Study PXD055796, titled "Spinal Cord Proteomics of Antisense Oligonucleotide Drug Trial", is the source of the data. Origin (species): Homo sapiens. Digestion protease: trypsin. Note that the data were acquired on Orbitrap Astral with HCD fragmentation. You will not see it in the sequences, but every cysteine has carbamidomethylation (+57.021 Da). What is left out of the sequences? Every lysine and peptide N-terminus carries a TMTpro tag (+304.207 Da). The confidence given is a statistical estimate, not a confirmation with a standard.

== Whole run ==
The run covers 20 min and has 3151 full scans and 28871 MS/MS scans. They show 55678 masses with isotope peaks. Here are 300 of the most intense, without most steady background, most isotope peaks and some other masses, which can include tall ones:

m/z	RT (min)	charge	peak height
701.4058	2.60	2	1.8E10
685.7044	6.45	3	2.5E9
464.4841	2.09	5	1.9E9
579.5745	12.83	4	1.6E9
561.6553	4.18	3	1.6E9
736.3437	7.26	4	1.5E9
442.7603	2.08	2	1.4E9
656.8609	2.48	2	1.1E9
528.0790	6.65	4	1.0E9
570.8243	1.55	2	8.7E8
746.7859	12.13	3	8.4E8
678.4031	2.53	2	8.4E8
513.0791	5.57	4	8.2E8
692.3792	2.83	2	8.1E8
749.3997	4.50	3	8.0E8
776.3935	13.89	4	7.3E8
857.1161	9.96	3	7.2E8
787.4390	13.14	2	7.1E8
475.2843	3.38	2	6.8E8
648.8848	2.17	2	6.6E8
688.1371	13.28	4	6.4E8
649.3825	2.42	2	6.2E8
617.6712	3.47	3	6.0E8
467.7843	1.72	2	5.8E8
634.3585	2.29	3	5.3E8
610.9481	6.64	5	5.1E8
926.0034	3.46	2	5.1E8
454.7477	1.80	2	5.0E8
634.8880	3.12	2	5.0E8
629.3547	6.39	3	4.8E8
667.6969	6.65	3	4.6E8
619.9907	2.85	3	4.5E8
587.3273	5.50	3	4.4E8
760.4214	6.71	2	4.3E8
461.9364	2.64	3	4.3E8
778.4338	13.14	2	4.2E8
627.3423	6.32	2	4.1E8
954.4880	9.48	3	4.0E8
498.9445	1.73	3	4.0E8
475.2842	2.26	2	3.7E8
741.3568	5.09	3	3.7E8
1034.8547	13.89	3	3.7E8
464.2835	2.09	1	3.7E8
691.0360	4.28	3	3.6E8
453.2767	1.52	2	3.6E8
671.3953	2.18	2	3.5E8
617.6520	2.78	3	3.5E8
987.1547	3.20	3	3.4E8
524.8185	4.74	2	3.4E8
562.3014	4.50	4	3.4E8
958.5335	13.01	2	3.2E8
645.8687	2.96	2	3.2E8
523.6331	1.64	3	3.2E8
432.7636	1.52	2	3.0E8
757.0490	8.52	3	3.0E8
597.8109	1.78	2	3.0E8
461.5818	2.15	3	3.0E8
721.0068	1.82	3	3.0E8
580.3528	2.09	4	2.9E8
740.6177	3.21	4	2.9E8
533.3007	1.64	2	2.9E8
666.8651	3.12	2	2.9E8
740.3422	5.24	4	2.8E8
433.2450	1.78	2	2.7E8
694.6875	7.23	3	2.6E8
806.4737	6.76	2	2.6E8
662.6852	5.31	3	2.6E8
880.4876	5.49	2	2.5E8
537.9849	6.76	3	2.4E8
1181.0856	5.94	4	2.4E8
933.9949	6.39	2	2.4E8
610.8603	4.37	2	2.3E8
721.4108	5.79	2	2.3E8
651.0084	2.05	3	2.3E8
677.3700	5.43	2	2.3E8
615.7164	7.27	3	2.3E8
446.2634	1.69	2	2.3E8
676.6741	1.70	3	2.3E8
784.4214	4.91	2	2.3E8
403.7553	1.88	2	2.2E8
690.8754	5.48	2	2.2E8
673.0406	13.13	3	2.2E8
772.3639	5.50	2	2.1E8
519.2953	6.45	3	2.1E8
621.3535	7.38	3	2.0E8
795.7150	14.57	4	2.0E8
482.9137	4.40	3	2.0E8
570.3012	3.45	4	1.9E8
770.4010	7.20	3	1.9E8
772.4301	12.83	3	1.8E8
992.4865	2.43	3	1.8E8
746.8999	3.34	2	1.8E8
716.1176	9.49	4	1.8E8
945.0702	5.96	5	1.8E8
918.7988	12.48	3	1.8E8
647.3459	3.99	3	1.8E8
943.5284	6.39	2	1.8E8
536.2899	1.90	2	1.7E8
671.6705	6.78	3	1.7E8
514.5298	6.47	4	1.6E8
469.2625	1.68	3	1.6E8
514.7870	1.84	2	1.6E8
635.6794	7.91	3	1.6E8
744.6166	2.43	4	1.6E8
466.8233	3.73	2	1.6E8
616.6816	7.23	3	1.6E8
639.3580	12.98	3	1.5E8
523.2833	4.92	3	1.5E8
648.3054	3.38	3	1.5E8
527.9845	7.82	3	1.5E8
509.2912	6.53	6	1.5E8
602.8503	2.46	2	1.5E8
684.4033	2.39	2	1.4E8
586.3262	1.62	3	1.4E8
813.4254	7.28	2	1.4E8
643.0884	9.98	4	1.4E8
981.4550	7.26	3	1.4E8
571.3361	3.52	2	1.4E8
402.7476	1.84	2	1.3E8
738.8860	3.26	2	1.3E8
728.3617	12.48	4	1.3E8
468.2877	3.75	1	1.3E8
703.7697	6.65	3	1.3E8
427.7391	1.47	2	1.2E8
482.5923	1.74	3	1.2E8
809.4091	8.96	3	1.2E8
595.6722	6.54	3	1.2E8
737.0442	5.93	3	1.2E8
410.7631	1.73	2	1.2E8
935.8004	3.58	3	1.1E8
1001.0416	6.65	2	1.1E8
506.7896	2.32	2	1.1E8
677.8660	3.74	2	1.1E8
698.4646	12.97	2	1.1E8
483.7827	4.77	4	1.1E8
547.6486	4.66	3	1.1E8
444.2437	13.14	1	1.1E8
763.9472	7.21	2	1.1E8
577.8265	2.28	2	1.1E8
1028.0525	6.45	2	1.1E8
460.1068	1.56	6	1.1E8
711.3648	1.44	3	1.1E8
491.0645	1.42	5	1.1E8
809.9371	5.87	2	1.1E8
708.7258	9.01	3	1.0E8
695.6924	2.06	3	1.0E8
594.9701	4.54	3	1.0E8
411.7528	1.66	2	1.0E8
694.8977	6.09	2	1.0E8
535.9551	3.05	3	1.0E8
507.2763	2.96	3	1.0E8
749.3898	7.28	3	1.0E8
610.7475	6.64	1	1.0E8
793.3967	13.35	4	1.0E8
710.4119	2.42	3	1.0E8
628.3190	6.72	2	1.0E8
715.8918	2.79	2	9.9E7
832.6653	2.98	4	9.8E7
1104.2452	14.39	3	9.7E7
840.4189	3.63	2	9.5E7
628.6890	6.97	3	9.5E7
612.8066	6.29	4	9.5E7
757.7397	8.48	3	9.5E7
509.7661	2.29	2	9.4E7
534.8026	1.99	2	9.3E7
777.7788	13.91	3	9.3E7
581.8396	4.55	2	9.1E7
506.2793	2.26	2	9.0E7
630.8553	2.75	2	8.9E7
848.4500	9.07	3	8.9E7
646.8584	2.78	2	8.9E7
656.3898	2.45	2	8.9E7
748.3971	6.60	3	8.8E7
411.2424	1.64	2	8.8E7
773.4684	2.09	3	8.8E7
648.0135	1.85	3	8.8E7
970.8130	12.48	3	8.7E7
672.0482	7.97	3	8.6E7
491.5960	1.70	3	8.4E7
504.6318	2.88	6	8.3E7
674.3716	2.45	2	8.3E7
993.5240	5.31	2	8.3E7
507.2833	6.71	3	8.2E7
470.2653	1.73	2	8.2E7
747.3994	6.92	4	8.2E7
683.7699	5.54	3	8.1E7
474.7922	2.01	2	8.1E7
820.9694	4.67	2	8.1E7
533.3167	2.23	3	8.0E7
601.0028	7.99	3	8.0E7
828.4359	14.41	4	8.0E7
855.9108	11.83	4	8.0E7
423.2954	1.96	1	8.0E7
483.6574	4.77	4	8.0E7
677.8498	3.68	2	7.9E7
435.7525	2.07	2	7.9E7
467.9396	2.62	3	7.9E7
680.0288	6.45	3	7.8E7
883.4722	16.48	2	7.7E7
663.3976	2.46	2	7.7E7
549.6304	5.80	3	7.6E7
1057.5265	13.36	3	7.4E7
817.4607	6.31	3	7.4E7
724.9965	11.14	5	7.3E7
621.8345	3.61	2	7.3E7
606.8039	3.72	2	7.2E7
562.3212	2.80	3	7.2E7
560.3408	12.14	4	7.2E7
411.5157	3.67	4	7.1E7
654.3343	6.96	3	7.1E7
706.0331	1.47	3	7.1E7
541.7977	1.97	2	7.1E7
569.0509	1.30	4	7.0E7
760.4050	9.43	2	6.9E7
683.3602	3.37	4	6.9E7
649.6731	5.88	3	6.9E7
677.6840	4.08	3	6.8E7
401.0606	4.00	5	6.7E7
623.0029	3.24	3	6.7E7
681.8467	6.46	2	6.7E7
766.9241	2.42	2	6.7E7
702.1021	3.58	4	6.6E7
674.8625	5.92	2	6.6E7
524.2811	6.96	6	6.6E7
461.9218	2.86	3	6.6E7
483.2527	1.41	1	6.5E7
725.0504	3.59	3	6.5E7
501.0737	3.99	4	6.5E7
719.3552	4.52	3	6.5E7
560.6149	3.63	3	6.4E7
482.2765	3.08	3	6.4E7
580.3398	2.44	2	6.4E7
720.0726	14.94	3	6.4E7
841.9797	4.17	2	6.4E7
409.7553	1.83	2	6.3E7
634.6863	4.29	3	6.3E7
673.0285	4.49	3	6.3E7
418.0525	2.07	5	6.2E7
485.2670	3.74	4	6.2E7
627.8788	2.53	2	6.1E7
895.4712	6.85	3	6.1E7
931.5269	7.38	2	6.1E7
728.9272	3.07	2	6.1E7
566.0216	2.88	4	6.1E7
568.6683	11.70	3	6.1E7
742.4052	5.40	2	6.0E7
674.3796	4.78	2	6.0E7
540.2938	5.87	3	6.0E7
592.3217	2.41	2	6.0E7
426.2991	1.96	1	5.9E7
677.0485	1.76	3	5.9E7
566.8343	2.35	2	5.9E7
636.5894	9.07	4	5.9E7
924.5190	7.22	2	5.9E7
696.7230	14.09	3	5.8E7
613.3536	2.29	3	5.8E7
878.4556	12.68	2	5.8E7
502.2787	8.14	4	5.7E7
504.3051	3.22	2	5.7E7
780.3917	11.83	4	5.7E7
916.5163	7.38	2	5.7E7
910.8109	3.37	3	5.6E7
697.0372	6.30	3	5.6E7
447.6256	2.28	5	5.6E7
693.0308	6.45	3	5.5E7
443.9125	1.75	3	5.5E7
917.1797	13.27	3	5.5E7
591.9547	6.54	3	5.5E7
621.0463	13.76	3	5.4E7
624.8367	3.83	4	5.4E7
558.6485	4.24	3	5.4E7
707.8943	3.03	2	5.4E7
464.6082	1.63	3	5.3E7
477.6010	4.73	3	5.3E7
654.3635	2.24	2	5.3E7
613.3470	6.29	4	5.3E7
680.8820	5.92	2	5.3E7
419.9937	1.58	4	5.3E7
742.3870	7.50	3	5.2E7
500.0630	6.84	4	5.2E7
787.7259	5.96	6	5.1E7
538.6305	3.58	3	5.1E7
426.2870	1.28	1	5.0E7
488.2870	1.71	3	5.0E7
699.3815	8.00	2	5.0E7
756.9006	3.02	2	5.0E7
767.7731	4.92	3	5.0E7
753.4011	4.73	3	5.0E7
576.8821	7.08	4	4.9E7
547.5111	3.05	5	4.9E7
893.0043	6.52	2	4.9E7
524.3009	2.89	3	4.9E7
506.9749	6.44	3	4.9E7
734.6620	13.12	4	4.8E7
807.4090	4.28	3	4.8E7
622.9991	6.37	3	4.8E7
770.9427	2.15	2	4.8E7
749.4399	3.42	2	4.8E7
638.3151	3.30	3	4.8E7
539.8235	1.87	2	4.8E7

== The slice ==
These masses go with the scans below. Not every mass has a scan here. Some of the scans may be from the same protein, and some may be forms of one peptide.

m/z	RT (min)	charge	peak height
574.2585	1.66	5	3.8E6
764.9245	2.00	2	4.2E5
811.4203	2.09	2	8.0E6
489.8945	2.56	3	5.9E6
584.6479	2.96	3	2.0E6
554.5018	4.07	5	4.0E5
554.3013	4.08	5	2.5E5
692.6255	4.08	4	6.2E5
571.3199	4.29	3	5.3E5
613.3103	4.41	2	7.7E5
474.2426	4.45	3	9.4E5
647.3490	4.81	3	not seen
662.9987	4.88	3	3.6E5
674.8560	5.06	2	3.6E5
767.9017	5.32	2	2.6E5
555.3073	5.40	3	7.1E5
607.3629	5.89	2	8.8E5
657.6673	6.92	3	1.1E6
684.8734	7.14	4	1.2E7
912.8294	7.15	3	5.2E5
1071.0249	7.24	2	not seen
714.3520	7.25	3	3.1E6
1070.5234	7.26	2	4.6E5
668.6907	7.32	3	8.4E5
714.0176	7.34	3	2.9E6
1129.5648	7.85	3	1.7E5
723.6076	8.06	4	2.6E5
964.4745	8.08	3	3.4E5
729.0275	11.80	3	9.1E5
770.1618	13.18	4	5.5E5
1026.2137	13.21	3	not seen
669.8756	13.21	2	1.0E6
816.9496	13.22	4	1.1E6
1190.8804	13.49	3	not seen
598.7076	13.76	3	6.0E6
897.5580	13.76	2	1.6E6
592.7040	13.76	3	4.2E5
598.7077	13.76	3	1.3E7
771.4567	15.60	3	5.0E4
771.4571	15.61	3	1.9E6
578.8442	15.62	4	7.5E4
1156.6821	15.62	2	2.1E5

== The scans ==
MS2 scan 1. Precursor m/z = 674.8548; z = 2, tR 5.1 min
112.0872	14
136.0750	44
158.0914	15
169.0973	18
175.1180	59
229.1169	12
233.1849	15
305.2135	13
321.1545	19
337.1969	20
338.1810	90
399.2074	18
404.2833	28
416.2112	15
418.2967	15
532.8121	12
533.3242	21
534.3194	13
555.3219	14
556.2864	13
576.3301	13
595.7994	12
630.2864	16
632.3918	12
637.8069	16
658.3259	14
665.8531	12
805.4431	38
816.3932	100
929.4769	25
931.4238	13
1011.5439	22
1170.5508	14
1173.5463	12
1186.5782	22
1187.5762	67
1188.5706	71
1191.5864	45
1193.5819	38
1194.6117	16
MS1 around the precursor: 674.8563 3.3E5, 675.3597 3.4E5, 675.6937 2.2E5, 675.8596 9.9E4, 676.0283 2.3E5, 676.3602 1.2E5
Call: IDVSYEYR, firm, 99%
Source protein: Raftlin (RFTN1, Q14699)
Fragment matches: [(112.0872, "immonium R-NH3"), (136.0750, "immonium Y"), (158.0914, "y1-NH3"), (175.1180, "y1"), (305.2135, "tag ion"), (321.1545, "y2-NH3"), (338.1810, "y2"), (418.2967, "b1"), (533.3242, "b2"), (630.2864, "y4"), (632.3918, "b3"), (665.8531, "prec-H2O++"), (816.3932, "y6")]

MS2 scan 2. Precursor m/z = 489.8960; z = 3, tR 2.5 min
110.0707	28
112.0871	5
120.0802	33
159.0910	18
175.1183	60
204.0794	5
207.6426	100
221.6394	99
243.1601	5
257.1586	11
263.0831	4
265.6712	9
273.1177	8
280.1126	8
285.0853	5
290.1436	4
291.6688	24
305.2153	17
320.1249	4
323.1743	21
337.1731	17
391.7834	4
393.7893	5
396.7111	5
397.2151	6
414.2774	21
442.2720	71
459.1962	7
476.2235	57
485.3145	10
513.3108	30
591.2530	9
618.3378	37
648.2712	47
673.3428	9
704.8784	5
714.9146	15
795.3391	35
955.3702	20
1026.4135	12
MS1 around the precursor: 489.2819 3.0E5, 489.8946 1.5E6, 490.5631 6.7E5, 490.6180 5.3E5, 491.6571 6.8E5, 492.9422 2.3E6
Call: HACFGDWDR, firm, 99%
Source protein: Laminin subunit beta-2 (LAMB2, P55268)
Fragment matches: [(110.0707, "immonium H"), (112.0871, "immonium R-NH3"), (120.0802, "immonium F"), (159.0910, "immonium W"), (175.1183, "y1"), (221.6394, "b1++"), (257.1586, "b2++"), (273.1177, "y2-NH3"), (290.1436, "y2"), (305.2153, "tag ion"), (320.1249, "int. FGD"), (337.1731, "b3++"), (414.2774, "a1"), (442.2720, "b1"), (459.1962, "y3-NH3"), (476.2235, "y3"), (485.3145, "a2"), (513.3108, "b2"), (591.2530, "y4"), (648.2712, "y5"), (673.3428, "b3"), (795.3391, "y6"), (955.3702, "y7"), (1026.4135, "y8")]

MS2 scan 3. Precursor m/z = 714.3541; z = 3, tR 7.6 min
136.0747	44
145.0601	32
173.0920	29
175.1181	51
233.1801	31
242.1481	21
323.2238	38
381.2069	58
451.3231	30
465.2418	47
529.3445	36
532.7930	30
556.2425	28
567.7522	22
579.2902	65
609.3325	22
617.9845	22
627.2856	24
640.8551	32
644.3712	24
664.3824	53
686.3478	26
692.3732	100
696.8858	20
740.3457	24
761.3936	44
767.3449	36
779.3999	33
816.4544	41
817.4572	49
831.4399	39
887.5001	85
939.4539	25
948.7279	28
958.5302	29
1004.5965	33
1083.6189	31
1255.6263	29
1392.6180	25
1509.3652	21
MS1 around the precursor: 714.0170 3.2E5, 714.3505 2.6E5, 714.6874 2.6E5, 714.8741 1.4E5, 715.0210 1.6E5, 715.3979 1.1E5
Call: CGGLSCN[+0.9840]GAAATADLALGR selected as M+1, good, 90%
Source protein: Laminin subunit beta-2 (LAMB2, P55268)
Fragment matches: [(175.1181, "y1"), (242.1481, "int. ALG"), (465.2418, "b1"), (529.3445, "y5"), (579.2902, "b3"), (644.3712, "y6"), (692.3732, "b4"), (761.3936, "b5-H2O"), (779.3999, "b5"), (816.4544, "y8"), (817.4572, "y8 13C"), (887.5001, "y9"), (958.5302, "y10")]

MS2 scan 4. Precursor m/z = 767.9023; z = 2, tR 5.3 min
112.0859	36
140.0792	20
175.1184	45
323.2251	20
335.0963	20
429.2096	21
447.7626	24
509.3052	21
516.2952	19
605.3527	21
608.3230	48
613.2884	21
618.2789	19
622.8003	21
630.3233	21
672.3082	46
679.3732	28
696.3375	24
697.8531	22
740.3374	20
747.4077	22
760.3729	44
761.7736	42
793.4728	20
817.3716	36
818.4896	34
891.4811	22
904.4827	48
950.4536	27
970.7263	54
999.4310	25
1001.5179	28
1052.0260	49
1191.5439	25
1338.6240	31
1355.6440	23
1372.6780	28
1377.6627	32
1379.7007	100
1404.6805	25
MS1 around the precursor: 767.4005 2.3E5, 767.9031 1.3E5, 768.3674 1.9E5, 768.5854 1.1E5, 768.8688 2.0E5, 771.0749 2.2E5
Call: no confident match

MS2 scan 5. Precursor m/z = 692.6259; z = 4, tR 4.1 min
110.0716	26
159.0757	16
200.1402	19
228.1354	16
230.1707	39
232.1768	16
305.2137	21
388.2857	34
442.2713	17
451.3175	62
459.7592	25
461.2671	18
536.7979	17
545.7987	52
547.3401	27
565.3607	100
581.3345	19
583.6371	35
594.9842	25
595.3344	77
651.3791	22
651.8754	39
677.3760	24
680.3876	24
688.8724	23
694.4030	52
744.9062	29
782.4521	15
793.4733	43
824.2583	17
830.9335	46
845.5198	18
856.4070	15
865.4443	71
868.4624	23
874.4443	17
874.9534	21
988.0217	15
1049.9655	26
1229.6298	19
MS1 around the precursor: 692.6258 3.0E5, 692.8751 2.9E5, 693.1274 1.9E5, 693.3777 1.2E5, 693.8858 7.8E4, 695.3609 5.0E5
Call: IEPHHTAVLGEGDSVQVENK, firm, 99%
Source protein: Pirin (PIR, O00625)
Fragment matches: [(110.0716, "immonium H"), (200.1402, "int. VQ-CO"), (228.1354, "int. VQ"), (305.2137, "tag ion"), (451.3175, "y1"), (459.7592, "b5++"), (461.2671, "y5++"), (536.7979, "b7-H2O++"), (545.7987, "b7++"), (547.3401, "b2"), (565.3607, "y2"), (595.3344, "b8++"), (651.8754, "b9++"), (677.3760, "y3-NH3"), (680.3876, "b10++"), (694.4030, "y3"), (744.9062, "b11++"), (793.4733, "y4"), (830.9335, "b13++"), (865.4443, "b14-H2O++"), (874.4443, "b14++"), (874.9534, "b14++ 13C"), (988.0217, "b16++")]

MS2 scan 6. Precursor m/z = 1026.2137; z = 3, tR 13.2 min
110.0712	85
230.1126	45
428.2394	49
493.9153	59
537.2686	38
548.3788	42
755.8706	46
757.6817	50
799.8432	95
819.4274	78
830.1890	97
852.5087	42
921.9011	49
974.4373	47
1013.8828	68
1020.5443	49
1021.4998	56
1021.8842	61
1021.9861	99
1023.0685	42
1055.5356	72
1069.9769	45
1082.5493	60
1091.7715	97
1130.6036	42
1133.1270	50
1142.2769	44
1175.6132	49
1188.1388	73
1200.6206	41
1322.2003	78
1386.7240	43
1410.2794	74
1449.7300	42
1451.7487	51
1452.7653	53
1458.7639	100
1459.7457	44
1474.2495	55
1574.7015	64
Call: EYSEELVQQLALRDELEFEK, tentative, 60%; PASSQVPRVM[+15.9949]STQRVANTSTQTVGPR selected as M+1, speculative, 10%
The fragments do not clearly separate these candidates.
Source protein: Fasciculation and elongation protein zeta-2 (FEZ2, Q9UHY8), if the peptide is right
Fragment matches (best match): [(1020.5443, "prec-NH3+++"), (1055.5356, "b6"), (1175.6132, "b17++"), (1188.1388, "y17-H2O++"), (1322.2003, "y19++")]

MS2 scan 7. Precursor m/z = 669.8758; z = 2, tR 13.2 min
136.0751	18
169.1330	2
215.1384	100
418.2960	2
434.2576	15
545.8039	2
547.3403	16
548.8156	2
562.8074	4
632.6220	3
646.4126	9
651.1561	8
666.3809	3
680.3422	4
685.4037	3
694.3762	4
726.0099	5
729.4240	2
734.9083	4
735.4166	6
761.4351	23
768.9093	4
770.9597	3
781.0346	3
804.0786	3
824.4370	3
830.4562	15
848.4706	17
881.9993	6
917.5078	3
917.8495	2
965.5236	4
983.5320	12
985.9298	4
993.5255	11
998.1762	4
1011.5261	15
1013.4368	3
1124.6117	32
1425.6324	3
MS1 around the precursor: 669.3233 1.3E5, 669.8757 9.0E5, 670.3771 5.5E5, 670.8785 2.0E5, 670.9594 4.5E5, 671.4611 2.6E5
Call: EIVDSYLPV, firm, 99%
Source protein: Prosaposin (PSAP, P07602)
Fragment matches: [(136.0751, "immonium Y"), (215.1384, "y2"), (434.2576, "b1"), (547.3403, "b2"), (646.4126, "b3"), (761.4351, "b4"), (830.4562, "b5-H2O"), (848.4706, "b5"), (983.5320, "a6"), (993.5255, "b6-H2O"), (1011.5261, "b6"), (1124.6117, "b7")]

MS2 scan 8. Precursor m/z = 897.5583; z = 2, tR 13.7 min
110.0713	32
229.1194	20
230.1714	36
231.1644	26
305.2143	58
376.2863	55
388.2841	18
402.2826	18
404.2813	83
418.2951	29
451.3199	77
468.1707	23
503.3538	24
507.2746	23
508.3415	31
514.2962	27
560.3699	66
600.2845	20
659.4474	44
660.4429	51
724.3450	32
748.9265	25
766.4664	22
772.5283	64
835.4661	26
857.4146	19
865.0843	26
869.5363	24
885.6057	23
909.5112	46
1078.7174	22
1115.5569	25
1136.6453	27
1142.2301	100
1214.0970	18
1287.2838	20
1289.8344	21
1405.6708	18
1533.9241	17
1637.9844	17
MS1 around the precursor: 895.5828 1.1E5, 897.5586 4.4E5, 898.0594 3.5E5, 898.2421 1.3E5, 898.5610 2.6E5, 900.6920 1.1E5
Call: VVGVLLGSWQK, firm, 99%
Source protein: 26S proteasome non-ATPase regulatory subunit 7 (PSMD7, P51665)
Fragment matches: [(305.2143, "tag ion"), (376.2863, "a1"), (404.2813, "b1"), (451.3199, "y1"), (503.3538, "b2"), (560.3699, "b3"), (659.4474, "b4"), (772.5283, "b5"), (835.4661, "y4-NH3"), (885.6057, "b6"), (909.5112, "y5")]

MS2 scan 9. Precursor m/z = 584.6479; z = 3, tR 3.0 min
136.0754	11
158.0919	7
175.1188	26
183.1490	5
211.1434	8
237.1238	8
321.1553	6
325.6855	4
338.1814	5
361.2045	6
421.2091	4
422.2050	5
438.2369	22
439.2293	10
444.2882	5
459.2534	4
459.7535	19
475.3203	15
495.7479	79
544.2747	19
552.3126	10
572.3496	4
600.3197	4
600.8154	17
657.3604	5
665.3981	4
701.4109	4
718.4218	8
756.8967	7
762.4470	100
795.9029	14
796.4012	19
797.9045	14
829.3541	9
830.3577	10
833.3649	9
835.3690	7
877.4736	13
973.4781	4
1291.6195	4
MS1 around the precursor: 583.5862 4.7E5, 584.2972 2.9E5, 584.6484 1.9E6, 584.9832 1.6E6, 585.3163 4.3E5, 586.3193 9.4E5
Call: RQNGDDPLLTYR, firm, 99%
Source protein: Prelamin-A/C (LMNA, P02545)
Fragment matches: [(136.0754, "immonium Y"), (158.0919, "y1-NH3"), (175.1188, "y1"), (183.1490, "int. PL-CO"), (211.1434, "int. PL"), (321.1553, "y2-NH3"), (338.1814, "y2"), (422.2050, "y3-NH3"), (438.2369, "b5++"), (439.2293, "y3"), (495.7479, "b6++"), (544.2747, "b7++"), (552.3126, "y4"), (572.3496, "b2-NH3"), (600.8154, "b8++"), (657.3604, "b9++"), (665.3981, "y5"), (762.4470, "y6"), (877.4736, "y7"), (1291.6195, "y11")]

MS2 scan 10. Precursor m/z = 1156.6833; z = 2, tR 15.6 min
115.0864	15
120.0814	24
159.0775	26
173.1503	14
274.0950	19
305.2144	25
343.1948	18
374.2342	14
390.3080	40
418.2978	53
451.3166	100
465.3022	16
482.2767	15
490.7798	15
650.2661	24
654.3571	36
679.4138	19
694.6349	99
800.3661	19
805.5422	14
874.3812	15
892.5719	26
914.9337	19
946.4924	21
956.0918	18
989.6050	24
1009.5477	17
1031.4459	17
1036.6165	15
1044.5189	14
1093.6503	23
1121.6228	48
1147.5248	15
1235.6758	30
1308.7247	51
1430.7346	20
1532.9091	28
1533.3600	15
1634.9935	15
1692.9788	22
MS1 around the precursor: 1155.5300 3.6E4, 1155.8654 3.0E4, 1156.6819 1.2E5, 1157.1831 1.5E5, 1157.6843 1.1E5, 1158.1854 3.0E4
Call: IFNTNNLWISLAAVK, firm, 99%
Source protein: UTP--glucose-1-phosphate uridylyltransferase (UGP2, Q16851)
Fragment matches: [(120.0814, "immonium F"), (305.2144, "tag ion"), (343.1948, "int. SLAA"), (390.3080, "a1"), (418.2978, "b1"), (451.3166, "y1"), (679.4138, "b3"), (805.5422, "y5"), (892.5719, "y6"), (1121.6228, "b7"), (1532.9091, "y11")]

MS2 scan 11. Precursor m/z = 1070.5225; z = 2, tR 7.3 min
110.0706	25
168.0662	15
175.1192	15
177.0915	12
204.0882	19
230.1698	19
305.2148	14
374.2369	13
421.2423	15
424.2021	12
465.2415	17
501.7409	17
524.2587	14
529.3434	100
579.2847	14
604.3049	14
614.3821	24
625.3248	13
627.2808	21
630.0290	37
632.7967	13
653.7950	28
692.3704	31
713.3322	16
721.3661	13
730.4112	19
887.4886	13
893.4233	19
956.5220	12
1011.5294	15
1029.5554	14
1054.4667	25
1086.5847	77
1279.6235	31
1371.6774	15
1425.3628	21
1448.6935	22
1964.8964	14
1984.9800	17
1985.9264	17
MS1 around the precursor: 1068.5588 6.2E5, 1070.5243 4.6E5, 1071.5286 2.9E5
Call: CGGLSCN[+0.9840]GAAATADLALGR, fair, 80%
Source protein: Laminin subunit beta-2 (LAMB2, P55268), if the peptide is right
Fragment matches: [(175.1192, "y1"), (305.2148, "tag ion"), (465.2415, "b1"), (529.3434, "y5"), (579.2847, "b3"), (692.3704, "b4"), (887.4886, "y9"), (1029.5554, "y11"), (1054.4667, "b7"), (1086.5847, "y12"), (1448.6935, "y15")]

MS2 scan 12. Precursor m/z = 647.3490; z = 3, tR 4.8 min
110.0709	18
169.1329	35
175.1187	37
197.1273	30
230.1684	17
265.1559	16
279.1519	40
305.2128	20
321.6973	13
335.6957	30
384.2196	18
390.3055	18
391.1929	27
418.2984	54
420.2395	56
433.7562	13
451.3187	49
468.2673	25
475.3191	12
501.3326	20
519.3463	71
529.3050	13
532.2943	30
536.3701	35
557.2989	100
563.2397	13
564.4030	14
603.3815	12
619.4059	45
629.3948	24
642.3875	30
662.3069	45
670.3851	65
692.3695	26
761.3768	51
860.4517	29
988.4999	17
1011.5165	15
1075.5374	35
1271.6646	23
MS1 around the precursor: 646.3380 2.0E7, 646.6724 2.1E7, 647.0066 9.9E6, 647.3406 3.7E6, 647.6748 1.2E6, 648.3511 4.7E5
Call: LGCGPEGERDIK selected as M+1, fair, 65%
Source protein: Protein kinase C beta type (PRKCB, P05771), if the peptide is right
Fragment matches: [(305.2128, "tag ion"), (390.3055, "a1"), (418.2984, "b1"), (451.3187, "y1"), (475.3191, "b2"), (564.4030, "y2"), (692.3695, "b4")]

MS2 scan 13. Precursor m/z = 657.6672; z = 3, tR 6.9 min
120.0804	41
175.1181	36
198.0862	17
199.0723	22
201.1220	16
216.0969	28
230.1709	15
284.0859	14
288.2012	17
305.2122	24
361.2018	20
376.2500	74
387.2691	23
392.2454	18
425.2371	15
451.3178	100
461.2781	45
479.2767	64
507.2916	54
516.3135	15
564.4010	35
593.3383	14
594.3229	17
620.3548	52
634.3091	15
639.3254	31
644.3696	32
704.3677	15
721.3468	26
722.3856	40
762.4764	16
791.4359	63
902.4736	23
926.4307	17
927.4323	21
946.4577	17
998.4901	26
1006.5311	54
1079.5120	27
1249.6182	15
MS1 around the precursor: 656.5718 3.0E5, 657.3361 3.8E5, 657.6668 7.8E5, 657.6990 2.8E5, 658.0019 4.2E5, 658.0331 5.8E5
Call: AMSQDGASQFQEVIR, firm, 99%
Source protein: UTP--glucose-1-phosphate uridylyltransferase (UGP2, Q16851)
Fragment matches: [(120.0804, "immonium F"), (175.1181, "y1"), (198.0862, "int. SQ-H2O"), (216.0969, "int. SQ"), (288.2012, "y2"), (305.2122, "tag ion"), (376.2500, "b1"), (387.2691, "y3"), (507.2916, "b2"), (516.3135, "y4"), (594.3229, "b3"), (644.3696, "y5"), (704.3677, "b4-H2O"), (722.3856, "b4"), (791.4359, "y6"), (902.4736, "y7-NH3"), (1006.5311, "y8"), (1249.6182, "y11")]

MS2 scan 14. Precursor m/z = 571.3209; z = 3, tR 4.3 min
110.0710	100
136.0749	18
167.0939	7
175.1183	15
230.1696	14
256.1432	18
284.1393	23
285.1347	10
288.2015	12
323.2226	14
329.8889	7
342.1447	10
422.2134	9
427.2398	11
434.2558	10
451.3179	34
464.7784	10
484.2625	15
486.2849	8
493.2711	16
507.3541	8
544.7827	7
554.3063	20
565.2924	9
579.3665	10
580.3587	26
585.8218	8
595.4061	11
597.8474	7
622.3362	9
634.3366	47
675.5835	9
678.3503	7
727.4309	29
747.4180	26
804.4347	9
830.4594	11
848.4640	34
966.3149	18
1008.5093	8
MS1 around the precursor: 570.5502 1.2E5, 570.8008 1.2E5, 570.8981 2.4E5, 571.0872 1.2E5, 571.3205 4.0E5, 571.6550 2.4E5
Call: EEAITHFEK, firm, 99%
Source protein: E3 ubiquitin-protein ligase TRIM36 (TRIM36, Q9NQ86)
Fragment matches: [(110.0710, "immonium H"), (285.1347, "int. HF"), (434.2558, "b1"), (451.3179, "y1"), (484.2625, "b6-H2O++"), (493.2711, "b6++"), (580.3587, "y2"), (634.3366, "b3"), (727.4309, "y3"), (747.4180, "b4"), (830.4594, "b5-H2O"), (848.4640, "b5")]

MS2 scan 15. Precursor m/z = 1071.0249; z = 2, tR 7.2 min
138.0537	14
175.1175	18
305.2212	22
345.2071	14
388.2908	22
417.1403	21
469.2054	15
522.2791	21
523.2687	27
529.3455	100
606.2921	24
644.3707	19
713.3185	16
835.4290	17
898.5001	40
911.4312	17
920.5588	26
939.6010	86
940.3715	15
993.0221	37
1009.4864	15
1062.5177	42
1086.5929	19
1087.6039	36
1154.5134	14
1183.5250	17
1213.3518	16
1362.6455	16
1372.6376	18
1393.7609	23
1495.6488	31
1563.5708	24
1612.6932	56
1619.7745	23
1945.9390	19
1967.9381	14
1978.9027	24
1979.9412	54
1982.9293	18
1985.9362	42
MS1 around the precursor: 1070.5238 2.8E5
Call: CGGLSCN[+0.9840]GAAATADLALGR selected as M+1, tentative, 60%
Source protein: Laminin subunit beta-2 (LAMB2, P55268), if the peptide is right
Fragment matches: [(175.1175, "y1"), (529.3455, "y5"), (644.3707, "y6"), (1086.5929, "y12"), (1087.6039, "y12 13C")]

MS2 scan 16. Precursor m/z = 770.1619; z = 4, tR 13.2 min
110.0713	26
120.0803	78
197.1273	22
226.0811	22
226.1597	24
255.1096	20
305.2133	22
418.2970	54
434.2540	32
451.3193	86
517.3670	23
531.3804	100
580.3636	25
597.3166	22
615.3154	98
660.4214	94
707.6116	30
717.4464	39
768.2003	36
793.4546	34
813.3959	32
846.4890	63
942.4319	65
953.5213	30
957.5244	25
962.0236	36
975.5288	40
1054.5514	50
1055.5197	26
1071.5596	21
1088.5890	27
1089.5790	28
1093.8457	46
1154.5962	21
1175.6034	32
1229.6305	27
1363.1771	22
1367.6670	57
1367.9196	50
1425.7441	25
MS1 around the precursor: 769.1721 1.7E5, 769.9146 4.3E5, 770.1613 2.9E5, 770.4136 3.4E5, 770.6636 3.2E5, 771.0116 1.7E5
Call: EYSEELVQQLALRDELEFEK selected as M+1, firm, 99%
Source protein: Fasciculation and elongation protein zeta-2 (FEZ2, Q9UHY8)
Fragment matches: [(120.0803, "immonium F"), (226.1597, "y1++"), (305.2133, "tag ion"), (434.2540, "b1"), (451.3193, "y1"), (580.3636, "y2"), (597.3166, "b2"), (813.3959, "b4"), (942.4319, "b5"), (953.5213, "y13-NH3++"), (962.0236, "y13++"), (1054.5514, "b15++"), (1055.5197, "b6"), (1154.5962, "b7"), (1175.6034, "b17++")]

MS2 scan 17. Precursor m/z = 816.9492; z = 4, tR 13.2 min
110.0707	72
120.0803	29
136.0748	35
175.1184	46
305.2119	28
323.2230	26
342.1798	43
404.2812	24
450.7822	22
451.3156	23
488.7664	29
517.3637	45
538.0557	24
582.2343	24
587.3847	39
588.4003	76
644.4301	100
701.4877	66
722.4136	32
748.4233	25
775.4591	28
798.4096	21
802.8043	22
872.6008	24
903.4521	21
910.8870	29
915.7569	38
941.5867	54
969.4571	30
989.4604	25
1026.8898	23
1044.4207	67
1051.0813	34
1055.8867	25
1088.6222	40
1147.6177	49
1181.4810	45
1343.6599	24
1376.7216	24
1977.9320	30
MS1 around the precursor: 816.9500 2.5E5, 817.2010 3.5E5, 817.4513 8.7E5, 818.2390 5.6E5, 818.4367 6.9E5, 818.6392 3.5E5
Call: VLALPGKPPFLTQLHSCFQTMDR, good, 90%
Source protein: Protein kinase C beta type (PRKCB, P05771)
Fragment matches: [(110.0707, "immonium H"), (120.0803, "immonium F"), (175.1184, "y1"), (305.2119, "tag ion"), (342.1798, "int. PPF"), (404.2812, "b1"), (517.3637, "b2"), (582.2343, "y9-H2O++"), (587.3847, "int. PGK"), (588.4003, "b3"), (644.4301, "b7++"), (701.4877, "b4"), (989.4604, "y16++"), (1044.4207, "y8"), (1181.4810, "y9"), (1977.9320, "y16")]

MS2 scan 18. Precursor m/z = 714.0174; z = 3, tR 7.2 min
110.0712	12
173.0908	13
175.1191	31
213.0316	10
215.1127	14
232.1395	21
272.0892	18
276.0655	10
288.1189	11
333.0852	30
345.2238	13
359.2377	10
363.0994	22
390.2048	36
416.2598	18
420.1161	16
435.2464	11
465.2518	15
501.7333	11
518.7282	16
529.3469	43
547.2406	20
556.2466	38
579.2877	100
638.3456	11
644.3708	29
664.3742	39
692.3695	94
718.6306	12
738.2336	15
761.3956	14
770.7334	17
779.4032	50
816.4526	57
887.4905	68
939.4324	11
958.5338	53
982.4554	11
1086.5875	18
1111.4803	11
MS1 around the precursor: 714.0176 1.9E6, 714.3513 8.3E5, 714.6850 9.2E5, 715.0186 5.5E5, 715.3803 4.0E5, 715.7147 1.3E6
Call: CGGLSCN[+0.9840]GAAATADLALGR, firm, 99%
Source protein: Laminin subunit beta-2 (LAMB2, P55268)
Fragment matches: [(173.0908, "int. AT"), (175.1191, "y1"), (215.1127, "y2-NH3"), (232.1395, "y2"), (276.0655, "int. CN[+0.9840]"), (288.1189, "int. TAD"), (333.0852, "int. CN[+0.9840]G"), (345.2238, "y3"), (416.2598, "y4"), (420.1161, "int. SCN[+0.9840]G"), (435.2464, "y9-H2O++"), (529.3469, "y5"), (579.2877, "b3"), (644.3708, "y6"), (664.3742, "a4"), (692.3695, "b4"), (761.3956, "b5-H2O"), (779.4032, "b5"), (816.4526, "y8"), (887.4905, "y9"), (939.4324, "b6"), (958.5338, "y10"), (1086.5875, "y12"), (1111.4803, "b8")]

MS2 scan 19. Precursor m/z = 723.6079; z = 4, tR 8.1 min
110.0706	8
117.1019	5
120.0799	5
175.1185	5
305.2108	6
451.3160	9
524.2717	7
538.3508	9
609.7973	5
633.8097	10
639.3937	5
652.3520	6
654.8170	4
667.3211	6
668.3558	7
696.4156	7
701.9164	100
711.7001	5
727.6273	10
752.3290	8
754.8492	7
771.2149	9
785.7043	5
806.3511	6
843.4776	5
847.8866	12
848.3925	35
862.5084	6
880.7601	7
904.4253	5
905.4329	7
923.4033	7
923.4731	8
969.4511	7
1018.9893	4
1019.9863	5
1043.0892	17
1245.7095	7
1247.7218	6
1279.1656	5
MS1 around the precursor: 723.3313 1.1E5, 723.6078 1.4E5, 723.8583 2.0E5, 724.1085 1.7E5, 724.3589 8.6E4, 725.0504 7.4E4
Call: INRDDEMSWNEIEVCGTSK, good, 90%
Source protein: E3 ubiquitin-protein ligase TRIM36 (TRIM36, Q9NQ86)
Fragment matches: [(305.2108, "tag ion"), (451.3160, "y1"), (524.2717, "b6++"), (538.3508, "y2"), (639.3937, "y3"), (696.4156, "y4"), (847.8866, "b11++"), (904.4253, "b12++")]

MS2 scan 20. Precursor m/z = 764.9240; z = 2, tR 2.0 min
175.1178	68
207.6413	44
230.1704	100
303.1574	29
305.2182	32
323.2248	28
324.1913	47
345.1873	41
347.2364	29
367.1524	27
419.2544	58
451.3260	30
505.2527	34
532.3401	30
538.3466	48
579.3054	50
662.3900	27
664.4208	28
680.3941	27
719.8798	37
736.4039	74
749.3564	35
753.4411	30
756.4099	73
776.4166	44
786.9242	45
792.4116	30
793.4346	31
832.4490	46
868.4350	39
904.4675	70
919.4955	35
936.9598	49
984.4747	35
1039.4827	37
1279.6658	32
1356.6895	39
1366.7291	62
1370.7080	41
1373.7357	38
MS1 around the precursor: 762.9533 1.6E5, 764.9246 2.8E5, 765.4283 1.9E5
Call: NLEDQSSK, firm, 99%
Source protein: Raftlin (RFTN1, Q14699)
Fragment matches: [(419.2544, "b1"), (451.3260, "y1"), (532.3401, "b2"), (538.3466, "y2"), (736.4039, "y4-NH3"), (753.4411, "y4"), (756.4099, "prec-NH3++"), (776.4166, "b4"), (904.4675, "b5")]

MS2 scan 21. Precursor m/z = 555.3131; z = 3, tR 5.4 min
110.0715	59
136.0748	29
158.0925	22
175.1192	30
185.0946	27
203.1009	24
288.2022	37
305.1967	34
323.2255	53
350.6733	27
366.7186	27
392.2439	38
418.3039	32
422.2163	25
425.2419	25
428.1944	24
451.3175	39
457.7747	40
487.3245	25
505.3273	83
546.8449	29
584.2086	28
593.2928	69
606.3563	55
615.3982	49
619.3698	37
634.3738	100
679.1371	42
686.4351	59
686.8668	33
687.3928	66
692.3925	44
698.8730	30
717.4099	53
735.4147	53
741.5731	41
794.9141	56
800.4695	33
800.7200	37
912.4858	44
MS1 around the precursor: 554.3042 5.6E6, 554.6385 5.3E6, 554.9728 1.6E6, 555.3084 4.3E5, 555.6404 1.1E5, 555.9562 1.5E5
Call: SLETENAGLR[+0.9840]LR, good, 90%
Source protein: Prelamin-A/C (LMNA, P02545)
Fragment matches: [(158.0925, "y1-NH3"), (175.1192, "y1"), (288.2022, "y2"), (392.2439, "b1"), (487.3245, "b2-H2O"), (505.3273, "b2"), (615.3982, "y5"), (634.3738, "b3"), (686.4351, "y6"), (717.4099, "b4-H2O"), (735.4147, "b4"), (800.4695, "y7"), (912.4858, "y8-NH3")]

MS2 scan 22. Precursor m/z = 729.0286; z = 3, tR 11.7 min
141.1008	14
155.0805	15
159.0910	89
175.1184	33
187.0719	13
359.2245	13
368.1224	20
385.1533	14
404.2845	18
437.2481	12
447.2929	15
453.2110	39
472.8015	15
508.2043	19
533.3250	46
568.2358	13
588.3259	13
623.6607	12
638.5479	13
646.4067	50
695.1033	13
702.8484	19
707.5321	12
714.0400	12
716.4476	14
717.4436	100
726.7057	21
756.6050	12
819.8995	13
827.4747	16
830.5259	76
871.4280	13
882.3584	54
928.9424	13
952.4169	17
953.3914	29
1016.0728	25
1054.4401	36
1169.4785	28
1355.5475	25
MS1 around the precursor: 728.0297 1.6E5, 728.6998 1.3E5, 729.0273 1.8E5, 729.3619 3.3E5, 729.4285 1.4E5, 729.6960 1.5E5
Call: VELALWDTAGQEDYDR, firm, 99%
Source protein: Transforming protein RhoA (RHOA, P61586) (or a close relative)
Fragment matches: [(159.0910, "immonium W"), (175.1184, "y1"), (404.2845, "b1"), (453.2110, "y3"), (533.3250, "b2"), (568.2358, "y4"), (646.4067, "b3"), (717.4436, "b4"), (830.5259, "b5"), (882.3584, "y7"), (953.3914, "y8"), (1054.4401, "y9"), (1169.4785, "y10"), (1355.5475, "y11")]

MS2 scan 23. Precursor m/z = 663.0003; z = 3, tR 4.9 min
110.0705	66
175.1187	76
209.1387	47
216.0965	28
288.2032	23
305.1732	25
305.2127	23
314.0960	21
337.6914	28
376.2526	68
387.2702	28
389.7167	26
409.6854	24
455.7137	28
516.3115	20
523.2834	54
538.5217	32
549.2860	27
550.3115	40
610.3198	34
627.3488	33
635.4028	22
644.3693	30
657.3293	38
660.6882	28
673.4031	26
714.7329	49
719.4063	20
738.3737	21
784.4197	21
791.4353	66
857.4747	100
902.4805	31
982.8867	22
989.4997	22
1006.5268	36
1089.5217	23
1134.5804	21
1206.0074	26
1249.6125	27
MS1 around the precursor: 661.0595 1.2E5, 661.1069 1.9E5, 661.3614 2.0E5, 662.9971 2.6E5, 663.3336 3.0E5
Relative to scan 13, this peptide measures about 16.00 Da heavier. Shared peaks include scan 13's y1, y2, y3, y4, y5, y6, y8 and y11. Moved by the same mass: scan 13's b2 to 523.2834, b3 to 610.3198, b4 to 738.3737.
Call: AM[+15.9949]SQDGASQFQEVIR, firm, 99%
Source protein: UTP--glucose-1-phosphate uridylyltransferase (UGP2, Q16851)
Fragment matches: [(175.1187, "y1"), (216.0965, "int. SQ"), (288.2032, "y2"), (305.2127, "tag ion"), (376.2526, "b1"), (387.2702, "y3"), (516.3115, "y4"), (523.2834, "b2"), (610.3198, "b3"), (627.3488, "y5-NH3"), (644.3693, "y5"), (657.3293, "prec-NH3+++"), (738.3737, "b4"), (791.4353, "y6"), (989.4997, "y8-NH3"), (1006.5268, "y8"), (1134.5804, "y10"), (1249.6125, "y11")]

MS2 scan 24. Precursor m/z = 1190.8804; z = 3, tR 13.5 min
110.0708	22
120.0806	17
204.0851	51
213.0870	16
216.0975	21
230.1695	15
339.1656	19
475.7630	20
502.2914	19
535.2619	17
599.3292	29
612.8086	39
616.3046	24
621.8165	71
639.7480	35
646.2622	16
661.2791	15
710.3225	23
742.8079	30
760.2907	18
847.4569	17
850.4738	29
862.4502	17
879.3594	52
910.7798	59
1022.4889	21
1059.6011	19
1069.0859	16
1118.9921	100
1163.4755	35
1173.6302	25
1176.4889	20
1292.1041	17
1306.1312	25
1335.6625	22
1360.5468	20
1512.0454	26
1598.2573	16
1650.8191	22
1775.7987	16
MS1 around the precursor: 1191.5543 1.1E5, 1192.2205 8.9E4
Call: VYPGEQYTYMLLATEEQSPGEGDGN[+0.9840]CVTR selected as M+1, tentative, 60%
Source protein: Ceruloplasmin (CP, P00450), if the peptide is right
Fragment matches: [(535.2619, "y4"), (850.4738, "b5"), (879.3594, "y8"), (1360.5468, "y13-NH3")]

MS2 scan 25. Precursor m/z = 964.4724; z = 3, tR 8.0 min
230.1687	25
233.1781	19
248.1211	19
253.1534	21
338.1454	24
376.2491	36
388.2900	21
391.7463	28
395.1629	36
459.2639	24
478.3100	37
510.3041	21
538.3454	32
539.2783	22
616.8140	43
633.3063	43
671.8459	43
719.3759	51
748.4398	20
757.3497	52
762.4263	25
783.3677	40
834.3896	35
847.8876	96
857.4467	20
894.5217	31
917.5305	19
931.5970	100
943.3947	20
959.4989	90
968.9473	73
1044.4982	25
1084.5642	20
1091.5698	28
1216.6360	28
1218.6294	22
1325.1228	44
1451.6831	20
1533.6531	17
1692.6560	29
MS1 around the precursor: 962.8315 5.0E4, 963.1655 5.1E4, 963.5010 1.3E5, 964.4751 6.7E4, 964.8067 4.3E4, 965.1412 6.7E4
Call: INRDDEMSWNEIEVCGTSK, good, 90%
Source protein: E3 ubiquitin-protein ligase TRIM36 (TRIM36, Q9NQ86)
Fragment matches: [(538.3454, "y2"), (633.3063, "b8++"), (783.3677, "b10++"), (847.8876, "b11++"), (968.9473, "b13++"), (1084.5642, "y7"), (1451.6831, "b9")]

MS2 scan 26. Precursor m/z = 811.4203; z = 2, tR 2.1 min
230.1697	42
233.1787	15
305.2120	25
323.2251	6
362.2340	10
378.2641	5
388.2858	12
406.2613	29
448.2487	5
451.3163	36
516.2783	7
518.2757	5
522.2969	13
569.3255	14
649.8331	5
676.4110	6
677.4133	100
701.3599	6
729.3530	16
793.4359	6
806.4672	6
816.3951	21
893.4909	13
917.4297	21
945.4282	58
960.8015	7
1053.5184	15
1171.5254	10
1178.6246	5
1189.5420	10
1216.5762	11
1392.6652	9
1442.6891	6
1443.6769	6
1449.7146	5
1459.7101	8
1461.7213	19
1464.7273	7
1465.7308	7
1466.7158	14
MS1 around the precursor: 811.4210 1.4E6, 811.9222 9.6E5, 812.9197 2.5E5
Call: TYCSEPEK, firm, 99%
Source protein: Ceruloplasmin (CP, P00450)
Fragment matches: [(305.2120, "tag ion"), (378.2641, "a1"), (406.2613, "b1"), (451.3163, "y1"), (569.3255, "b2"), (677.4133, "y3"), (701.3599, "a3"), (729.3530, "b3"), (806.4672, "y4"), (816.3951, "b4"), (893.4909, "y5"), (917.4297, "a5"), (945.4282, "b5"), (1053.5184, "y6"), (1171.5254, "b7"), (1216.5762, "y7")]

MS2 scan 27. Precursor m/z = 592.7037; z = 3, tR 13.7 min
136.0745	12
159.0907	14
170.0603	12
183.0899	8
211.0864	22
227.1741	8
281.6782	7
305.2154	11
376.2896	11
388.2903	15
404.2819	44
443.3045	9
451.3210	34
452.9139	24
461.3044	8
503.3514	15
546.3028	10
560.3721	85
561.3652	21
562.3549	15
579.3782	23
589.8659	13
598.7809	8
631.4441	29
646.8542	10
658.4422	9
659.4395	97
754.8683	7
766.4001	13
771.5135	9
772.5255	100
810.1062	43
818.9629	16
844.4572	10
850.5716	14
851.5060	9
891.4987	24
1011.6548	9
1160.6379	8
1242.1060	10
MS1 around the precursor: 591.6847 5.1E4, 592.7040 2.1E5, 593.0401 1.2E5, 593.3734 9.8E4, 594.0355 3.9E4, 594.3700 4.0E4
Against scan 8, the neutral mass is about 18.01 Da lighter. Shared peaks include that scan's b1, b2, b3, b4, b5 and y1. Moved by the same mass: that scan's y5 to 891.4987.
Call: VVGVLLGS[-18.0106]WQK, good, 85%
Source protein: 26S proteasome non-ATPase regulatory subunit 7 (PSMD7, P51665)
Fragment matches: [(159.0907, "immonium W"), (227.1741, "int. LL"), (281.6782, "y2-NH3++"), (305.2154, "tag ion"), (376.2896, "a1"), (404.2819, "b1"), (451.3210, "y1"), (503.3514, "b2"), (560.3721, "b3"), (561.3652, "y2-H2O"), (562.3549, "y2-NH3"), (579.3782, "y2"), (631.4441, "a4"), (659.4395, "b4"), (772.5255, "b5"), (891.4987, "y5"), (1011.6548, "b8")]

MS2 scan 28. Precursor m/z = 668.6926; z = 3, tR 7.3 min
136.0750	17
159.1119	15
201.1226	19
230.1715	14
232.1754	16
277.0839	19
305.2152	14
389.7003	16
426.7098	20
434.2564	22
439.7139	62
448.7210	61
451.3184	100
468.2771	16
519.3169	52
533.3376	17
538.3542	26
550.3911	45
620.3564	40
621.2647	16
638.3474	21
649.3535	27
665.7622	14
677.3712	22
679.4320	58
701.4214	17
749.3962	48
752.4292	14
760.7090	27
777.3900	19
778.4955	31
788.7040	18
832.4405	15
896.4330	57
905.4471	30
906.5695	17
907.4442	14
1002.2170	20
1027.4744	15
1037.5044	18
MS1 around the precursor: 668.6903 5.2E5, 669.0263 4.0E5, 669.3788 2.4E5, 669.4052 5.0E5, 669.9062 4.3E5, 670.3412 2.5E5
Call: DVTEM[+15.9949]MAQVEVK, firm, 99%
Source protein: Laminin subunit beta-1 (LAMB1, P07942)
Fragment matches: [(201.1226, "int. VT"), (277.0839, "int. EM[+15.9949]"), (305.2152, "tag ion"), (451.3184, "y1"), (519.3169, "b2"), (550.3911, "y2"), (620.3564, "b3"), (679.4320, "y3"), (749.3962, "b4"), (778.4955, "y4"), (832.4405, "b5-CH4SO"), (896.4330, "b5"), (906.5695, "y5"), (1027.4744, "b6")]

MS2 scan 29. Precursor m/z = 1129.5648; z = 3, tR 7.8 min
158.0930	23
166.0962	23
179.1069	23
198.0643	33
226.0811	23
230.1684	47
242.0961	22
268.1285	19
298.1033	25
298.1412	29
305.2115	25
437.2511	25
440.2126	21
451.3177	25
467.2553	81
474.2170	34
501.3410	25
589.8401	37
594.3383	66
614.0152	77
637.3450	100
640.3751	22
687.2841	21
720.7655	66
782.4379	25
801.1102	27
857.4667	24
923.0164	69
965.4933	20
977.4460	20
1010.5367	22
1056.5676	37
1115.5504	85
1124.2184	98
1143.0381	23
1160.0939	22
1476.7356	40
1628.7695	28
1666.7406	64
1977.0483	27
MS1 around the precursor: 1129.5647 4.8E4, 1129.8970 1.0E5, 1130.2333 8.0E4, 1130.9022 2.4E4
Call: MFTTAPDQVDKEDEDFQESNK, tentative, 60%
Source protein: Ceruloplasmin (CP, P00450), if the peptide is right
Fragment matches: [(451.3177, "y1"), (1056.5676, "y6"), (1160.0939, "y14++")]

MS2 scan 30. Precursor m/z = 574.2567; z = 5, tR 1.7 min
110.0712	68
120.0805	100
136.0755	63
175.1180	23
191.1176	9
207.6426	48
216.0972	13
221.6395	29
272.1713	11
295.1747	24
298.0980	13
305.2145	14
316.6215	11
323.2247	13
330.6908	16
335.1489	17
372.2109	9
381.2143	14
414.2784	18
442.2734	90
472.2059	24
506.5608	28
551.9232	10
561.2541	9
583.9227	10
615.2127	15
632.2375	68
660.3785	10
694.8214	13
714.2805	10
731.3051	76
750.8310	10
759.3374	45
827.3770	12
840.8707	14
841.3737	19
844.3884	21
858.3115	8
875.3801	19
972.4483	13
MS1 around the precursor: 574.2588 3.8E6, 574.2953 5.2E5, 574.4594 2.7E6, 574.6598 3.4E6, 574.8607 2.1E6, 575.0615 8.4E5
Call: HFATSCHQDEYSQQIVCHCR, firm, 99%
Source protein: Laminin subunit beta-2 (LAMB2, P55268)
Fragment matches: [(110.0712, "immonium H"), (120.0805, "immonium F"), (136.0755, "immonium Y"), (175.1180, "y1"), (216.0972, "int. SQ"), (221.6395, "b1++"), (295.1747, "b2++"), (298.0980, "int. CH"), (305.2145, "tag ion"), (316.6215, "y4++"), (330.6908, "b3++"), (335.1489, "y2"), (372.2109, "b4-H2O++"), (381.2143, "b4++"), (414.2784, "a1"), (442.2734, "b1"), (472.2059, "y3"), (506.5608, "b10+++"), (615.2127, "y4-NH3"), (632.2375, "y4"), (660.3785, "b3"), (694.8214, "b9++"), (714.2805, "y5-NH3"), (731.3051, "y5"), (750.8310, "b10-NH3++"), (759.3374, "b10++"), (840.8707, "b11++"), (841.3737, "b11++ 13C"), (844.3884, "y6"), (875.3801, "b12-H2O++"), (972.4483, "y7")]

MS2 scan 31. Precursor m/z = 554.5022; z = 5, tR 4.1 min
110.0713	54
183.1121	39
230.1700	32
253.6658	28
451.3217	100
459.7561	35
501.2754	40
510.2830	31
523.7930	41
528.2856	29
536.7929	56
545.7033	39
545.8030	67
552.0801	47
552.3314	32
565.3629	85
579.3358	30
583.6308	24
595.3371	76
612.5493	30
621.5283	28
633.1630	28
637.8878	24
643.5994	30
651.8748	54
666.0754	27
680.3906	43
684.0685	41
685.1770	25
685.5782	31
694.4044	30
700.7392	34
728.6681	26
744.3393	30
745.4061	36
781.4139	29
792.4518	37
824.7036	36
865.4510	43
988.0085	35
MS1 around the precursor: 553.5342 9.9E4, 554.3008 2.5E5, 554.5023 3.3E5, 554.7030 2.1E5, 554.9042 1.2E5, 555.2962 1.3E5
Call: IEPHHTAVLGEGDSVQVENK selected as M+1, firm, 99%
Source protein: Pirin (PIR, O00625)
Fragment matches: [(110.0713, "immonium H"), (451.3217, "y1"), (459.7561, "b5++"), (501.2754, "b6-H2O++"), (510.2830, "b6++"), (536.7929, "b7-H2O++"), (545.8030, "b7++"), (565.3629, "y2"), (595.3371, "b8++"), (651.8748, "b9++"), (680.3906, "b10++"), (694.4044, "y3"), (781.4139, "y12-NH3++"), (865.4510, "b14-H2O++"), (988.0085, "b16++")]

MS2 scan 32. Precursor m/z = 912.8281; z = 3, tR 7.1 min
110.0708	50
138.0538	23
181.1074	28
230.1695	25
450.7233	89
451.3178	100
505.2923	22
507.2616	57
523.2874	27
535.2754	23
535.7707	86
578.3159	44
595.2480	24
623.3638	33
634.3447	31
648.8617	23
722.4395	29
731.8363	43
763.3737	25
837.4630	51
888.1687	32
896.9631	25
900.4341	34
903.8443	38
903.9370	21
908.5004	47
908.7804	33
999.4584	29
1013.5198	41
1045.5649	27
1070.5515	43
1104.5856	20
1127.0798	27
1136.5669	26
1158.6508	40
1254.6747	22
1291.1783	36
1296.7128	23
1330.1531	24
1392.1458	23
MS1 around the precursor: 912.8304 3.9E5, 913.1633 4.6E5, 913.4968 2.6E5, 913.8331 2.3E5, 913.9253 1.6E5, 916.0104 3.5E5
Call: AEEEHLGILGPQLHADVGDK, firm, 99%
Source protein: Ceruloplasmin (CP, P00450)
Fragment matches: [(110.0708, "immonium H"), (450.7233, "b5++"), (451.3178, "y1"), (505.2923, "b2"), (507.2616, "b6++"), (523.2874, "y7++"), (535.7707, "b7++"), (623.3638, "y3"), (634.3447, "b3"), (648.8617, "b9++"), (722.4395, "y4"), (763.3737, "b4"), (837.4630, "y5"), (900.4341, "b5"), (908.5004, "y6"), (1013.5198, "b6"), (1045.5649, "y7"), (1070.5515, "b7"), (1158.6508, "y8"), (1296.7128, "b9")]

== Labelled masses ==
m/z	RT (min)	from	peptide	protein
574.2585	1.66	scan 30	HFATSCHQDEYSQQIVCHCR	LAMB2
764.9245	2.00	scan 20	NLEDQSSK	RFTN1
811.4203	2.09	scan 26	TYCSEPEK	CP
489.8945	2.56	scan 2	HACFGDWDR	LAMB2
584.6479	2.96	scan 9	RQNGDDPLLTYR	LMNA
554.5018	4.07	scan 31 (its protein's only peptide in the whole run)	IEPHHTAVLGEGDSVQVENK selected as M+1	PIR (rests on one peptide)
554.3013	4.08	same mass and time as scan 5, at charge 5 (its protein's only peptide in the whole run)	IEPHHTAVLGEGDSVQVENK	PIR (rests on one peptide)
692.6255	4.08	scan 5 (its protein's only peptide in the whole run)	IEPHHTAVLGEGDSVQVENK	PIR (rests on one peptide)
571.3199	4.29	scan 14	EEAITHFEK	TRIM36
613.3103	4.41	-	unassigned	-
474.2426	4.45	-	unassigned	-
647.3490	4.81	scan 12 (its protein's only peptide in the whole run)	LGCGPEGERDIK selected as M+1 (uncertain)	PRKCB, if the peptide is right (rests on one peptide)
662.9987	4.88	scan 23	AM[+15.9949]SQDGASQFQEVIR	UGP2
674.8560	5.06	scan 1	IDVSYEYR	RFTN1
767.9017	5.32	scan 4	unassigned	-
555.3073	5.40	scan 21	SLETENAGLR[+0.9840]LR	LMNA
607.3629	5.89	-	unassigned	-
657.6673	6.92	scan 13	AMSQDGASQFQEVIR	UGP2
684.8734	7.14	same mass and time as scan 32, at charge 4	AEEEHLGILGPQLHADVGDK	CP
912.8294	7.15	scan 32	AEEEHLGILGPQLHADVGDK	CP
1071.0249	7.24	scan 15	CGGLSCN[+0.9840]GAAATADLALGR selected as M+1 (uncertain)	LAMB2, if the peptide is right
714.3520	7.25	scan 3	CGGLSCN[+0.9840]GAAATADLALGR selected as M+1	LAMB2
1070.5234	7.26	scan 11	CGGLSCN[+0.9840]GAAATADLALGR (uncertain)	LAMB2, if the peptide is right
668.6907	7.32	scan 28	DVTEM[+15.9949]MAQVEVK	LAMB1
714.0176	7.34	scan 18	CGGLSCN[+0.9840]GAAATADLALGR	LAMB2
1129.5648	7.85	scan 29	MFTTAPDQVDKEDEDFQESNK (uncertain)	CP, if the peptide is right
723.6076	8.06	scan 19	INRDDEMSWNEIEVCGTSK	TRIM36
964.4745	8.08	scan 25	INRDDEMSWNEIEVCGTSK	TRIM36
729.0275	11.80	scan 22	VELALWDTAGQEDYDR	RHOA (or a close relative)
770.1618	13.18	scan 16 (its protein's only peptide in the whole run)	EYSEELVQQLALRDELEFEK selected as M+1	FEZ2 (rests on one peptide)
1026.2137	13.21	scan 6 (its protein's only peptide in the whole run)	EYSEELVQQLALRDELEFEK (uncertain)	FEZ2, if the peptide is right (rests on one peptide)
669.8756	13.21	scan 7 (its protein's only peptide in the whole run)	EIVDSYLPV	PSAP (rests on one peptide)
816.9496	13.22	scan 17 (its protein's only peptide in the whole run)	VLALPGKPPFLTQLHSCFQTMDR	PRKCB (rests on one peptide)
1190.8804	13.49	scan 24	VYPGEQYTYMLLATEEQSPGEGDGN[+0.9840]CVTR selected as M+1 (uncertain)	CP, if the peptide is right
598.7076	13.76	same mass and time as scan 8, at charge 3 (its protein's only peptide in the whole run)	VVGVLLGSWQK	PSMD7 (rests on one peptide)
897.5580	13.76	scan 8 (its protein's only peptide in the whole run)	VVGVLLGSWQK	PSMD7 (rests on one peptide)
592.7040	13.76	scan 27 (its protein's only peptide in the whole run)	VVGVLLGS[-18.0106]WQK	PSMD7 (rests on one peptide)
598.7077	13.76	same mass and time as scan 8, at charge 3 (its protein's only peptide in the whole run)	VVGVLLGSWQK	PSMD7 (rests on one peptide)
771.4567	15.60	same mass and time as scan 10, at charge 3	IFNTNNLWISLAAVK	UGP2
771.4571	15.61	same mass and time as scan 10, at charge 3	IFNTNNLWISLAAVK	UGP2
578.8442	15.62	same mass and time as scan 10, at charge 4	IFNTNNLWISLAAVK	UGP2
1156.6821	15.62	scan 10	IFNTNNLWISLAAVK	UGP2

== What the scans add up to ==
- Scans 1 and 20: 2 peptides of Raftlin (RFTN1, Q14699). These scans cover residues 32-39 and 480-487 of its 578 residues.
- Scans 2, 3, 18 and 30: 3 peptides of Laminin subunit beta-2 (LAMB2, P55268). These scans cover residues 938-957, 1191-1199 and 1437-1455 of its 1798 residues. Scans 11 and 15 may belong here too.
- Scans 9 and 21: 2 peptides of Prelamin-A/C (LMNA, P02545). These scans cover residues 51-62 and 471-482 of its 664 residues.
- Scans 10, 13 and 23: 2 peptides of UTP--glucose-1-phosphate uridylyltransferase (UGP2, Q16851). These scans cover residues 11-25 and 326-340 of its 508 residues.
- Scans 14, 19 and 25: 2 peptides of E3 ubiquitin-protein ligase TRIM36 (TRIM36, Q9NQ86). These scans cover residues 297-305 and 455-473 of its 728 residues.
- Scans 26 and 32: 2 peptides of Ceruloplasmin (CP, P00450). These scans cover residues 238-245 and 800-819 of its 1065 residues. Scans 24 and 29 may belong here too.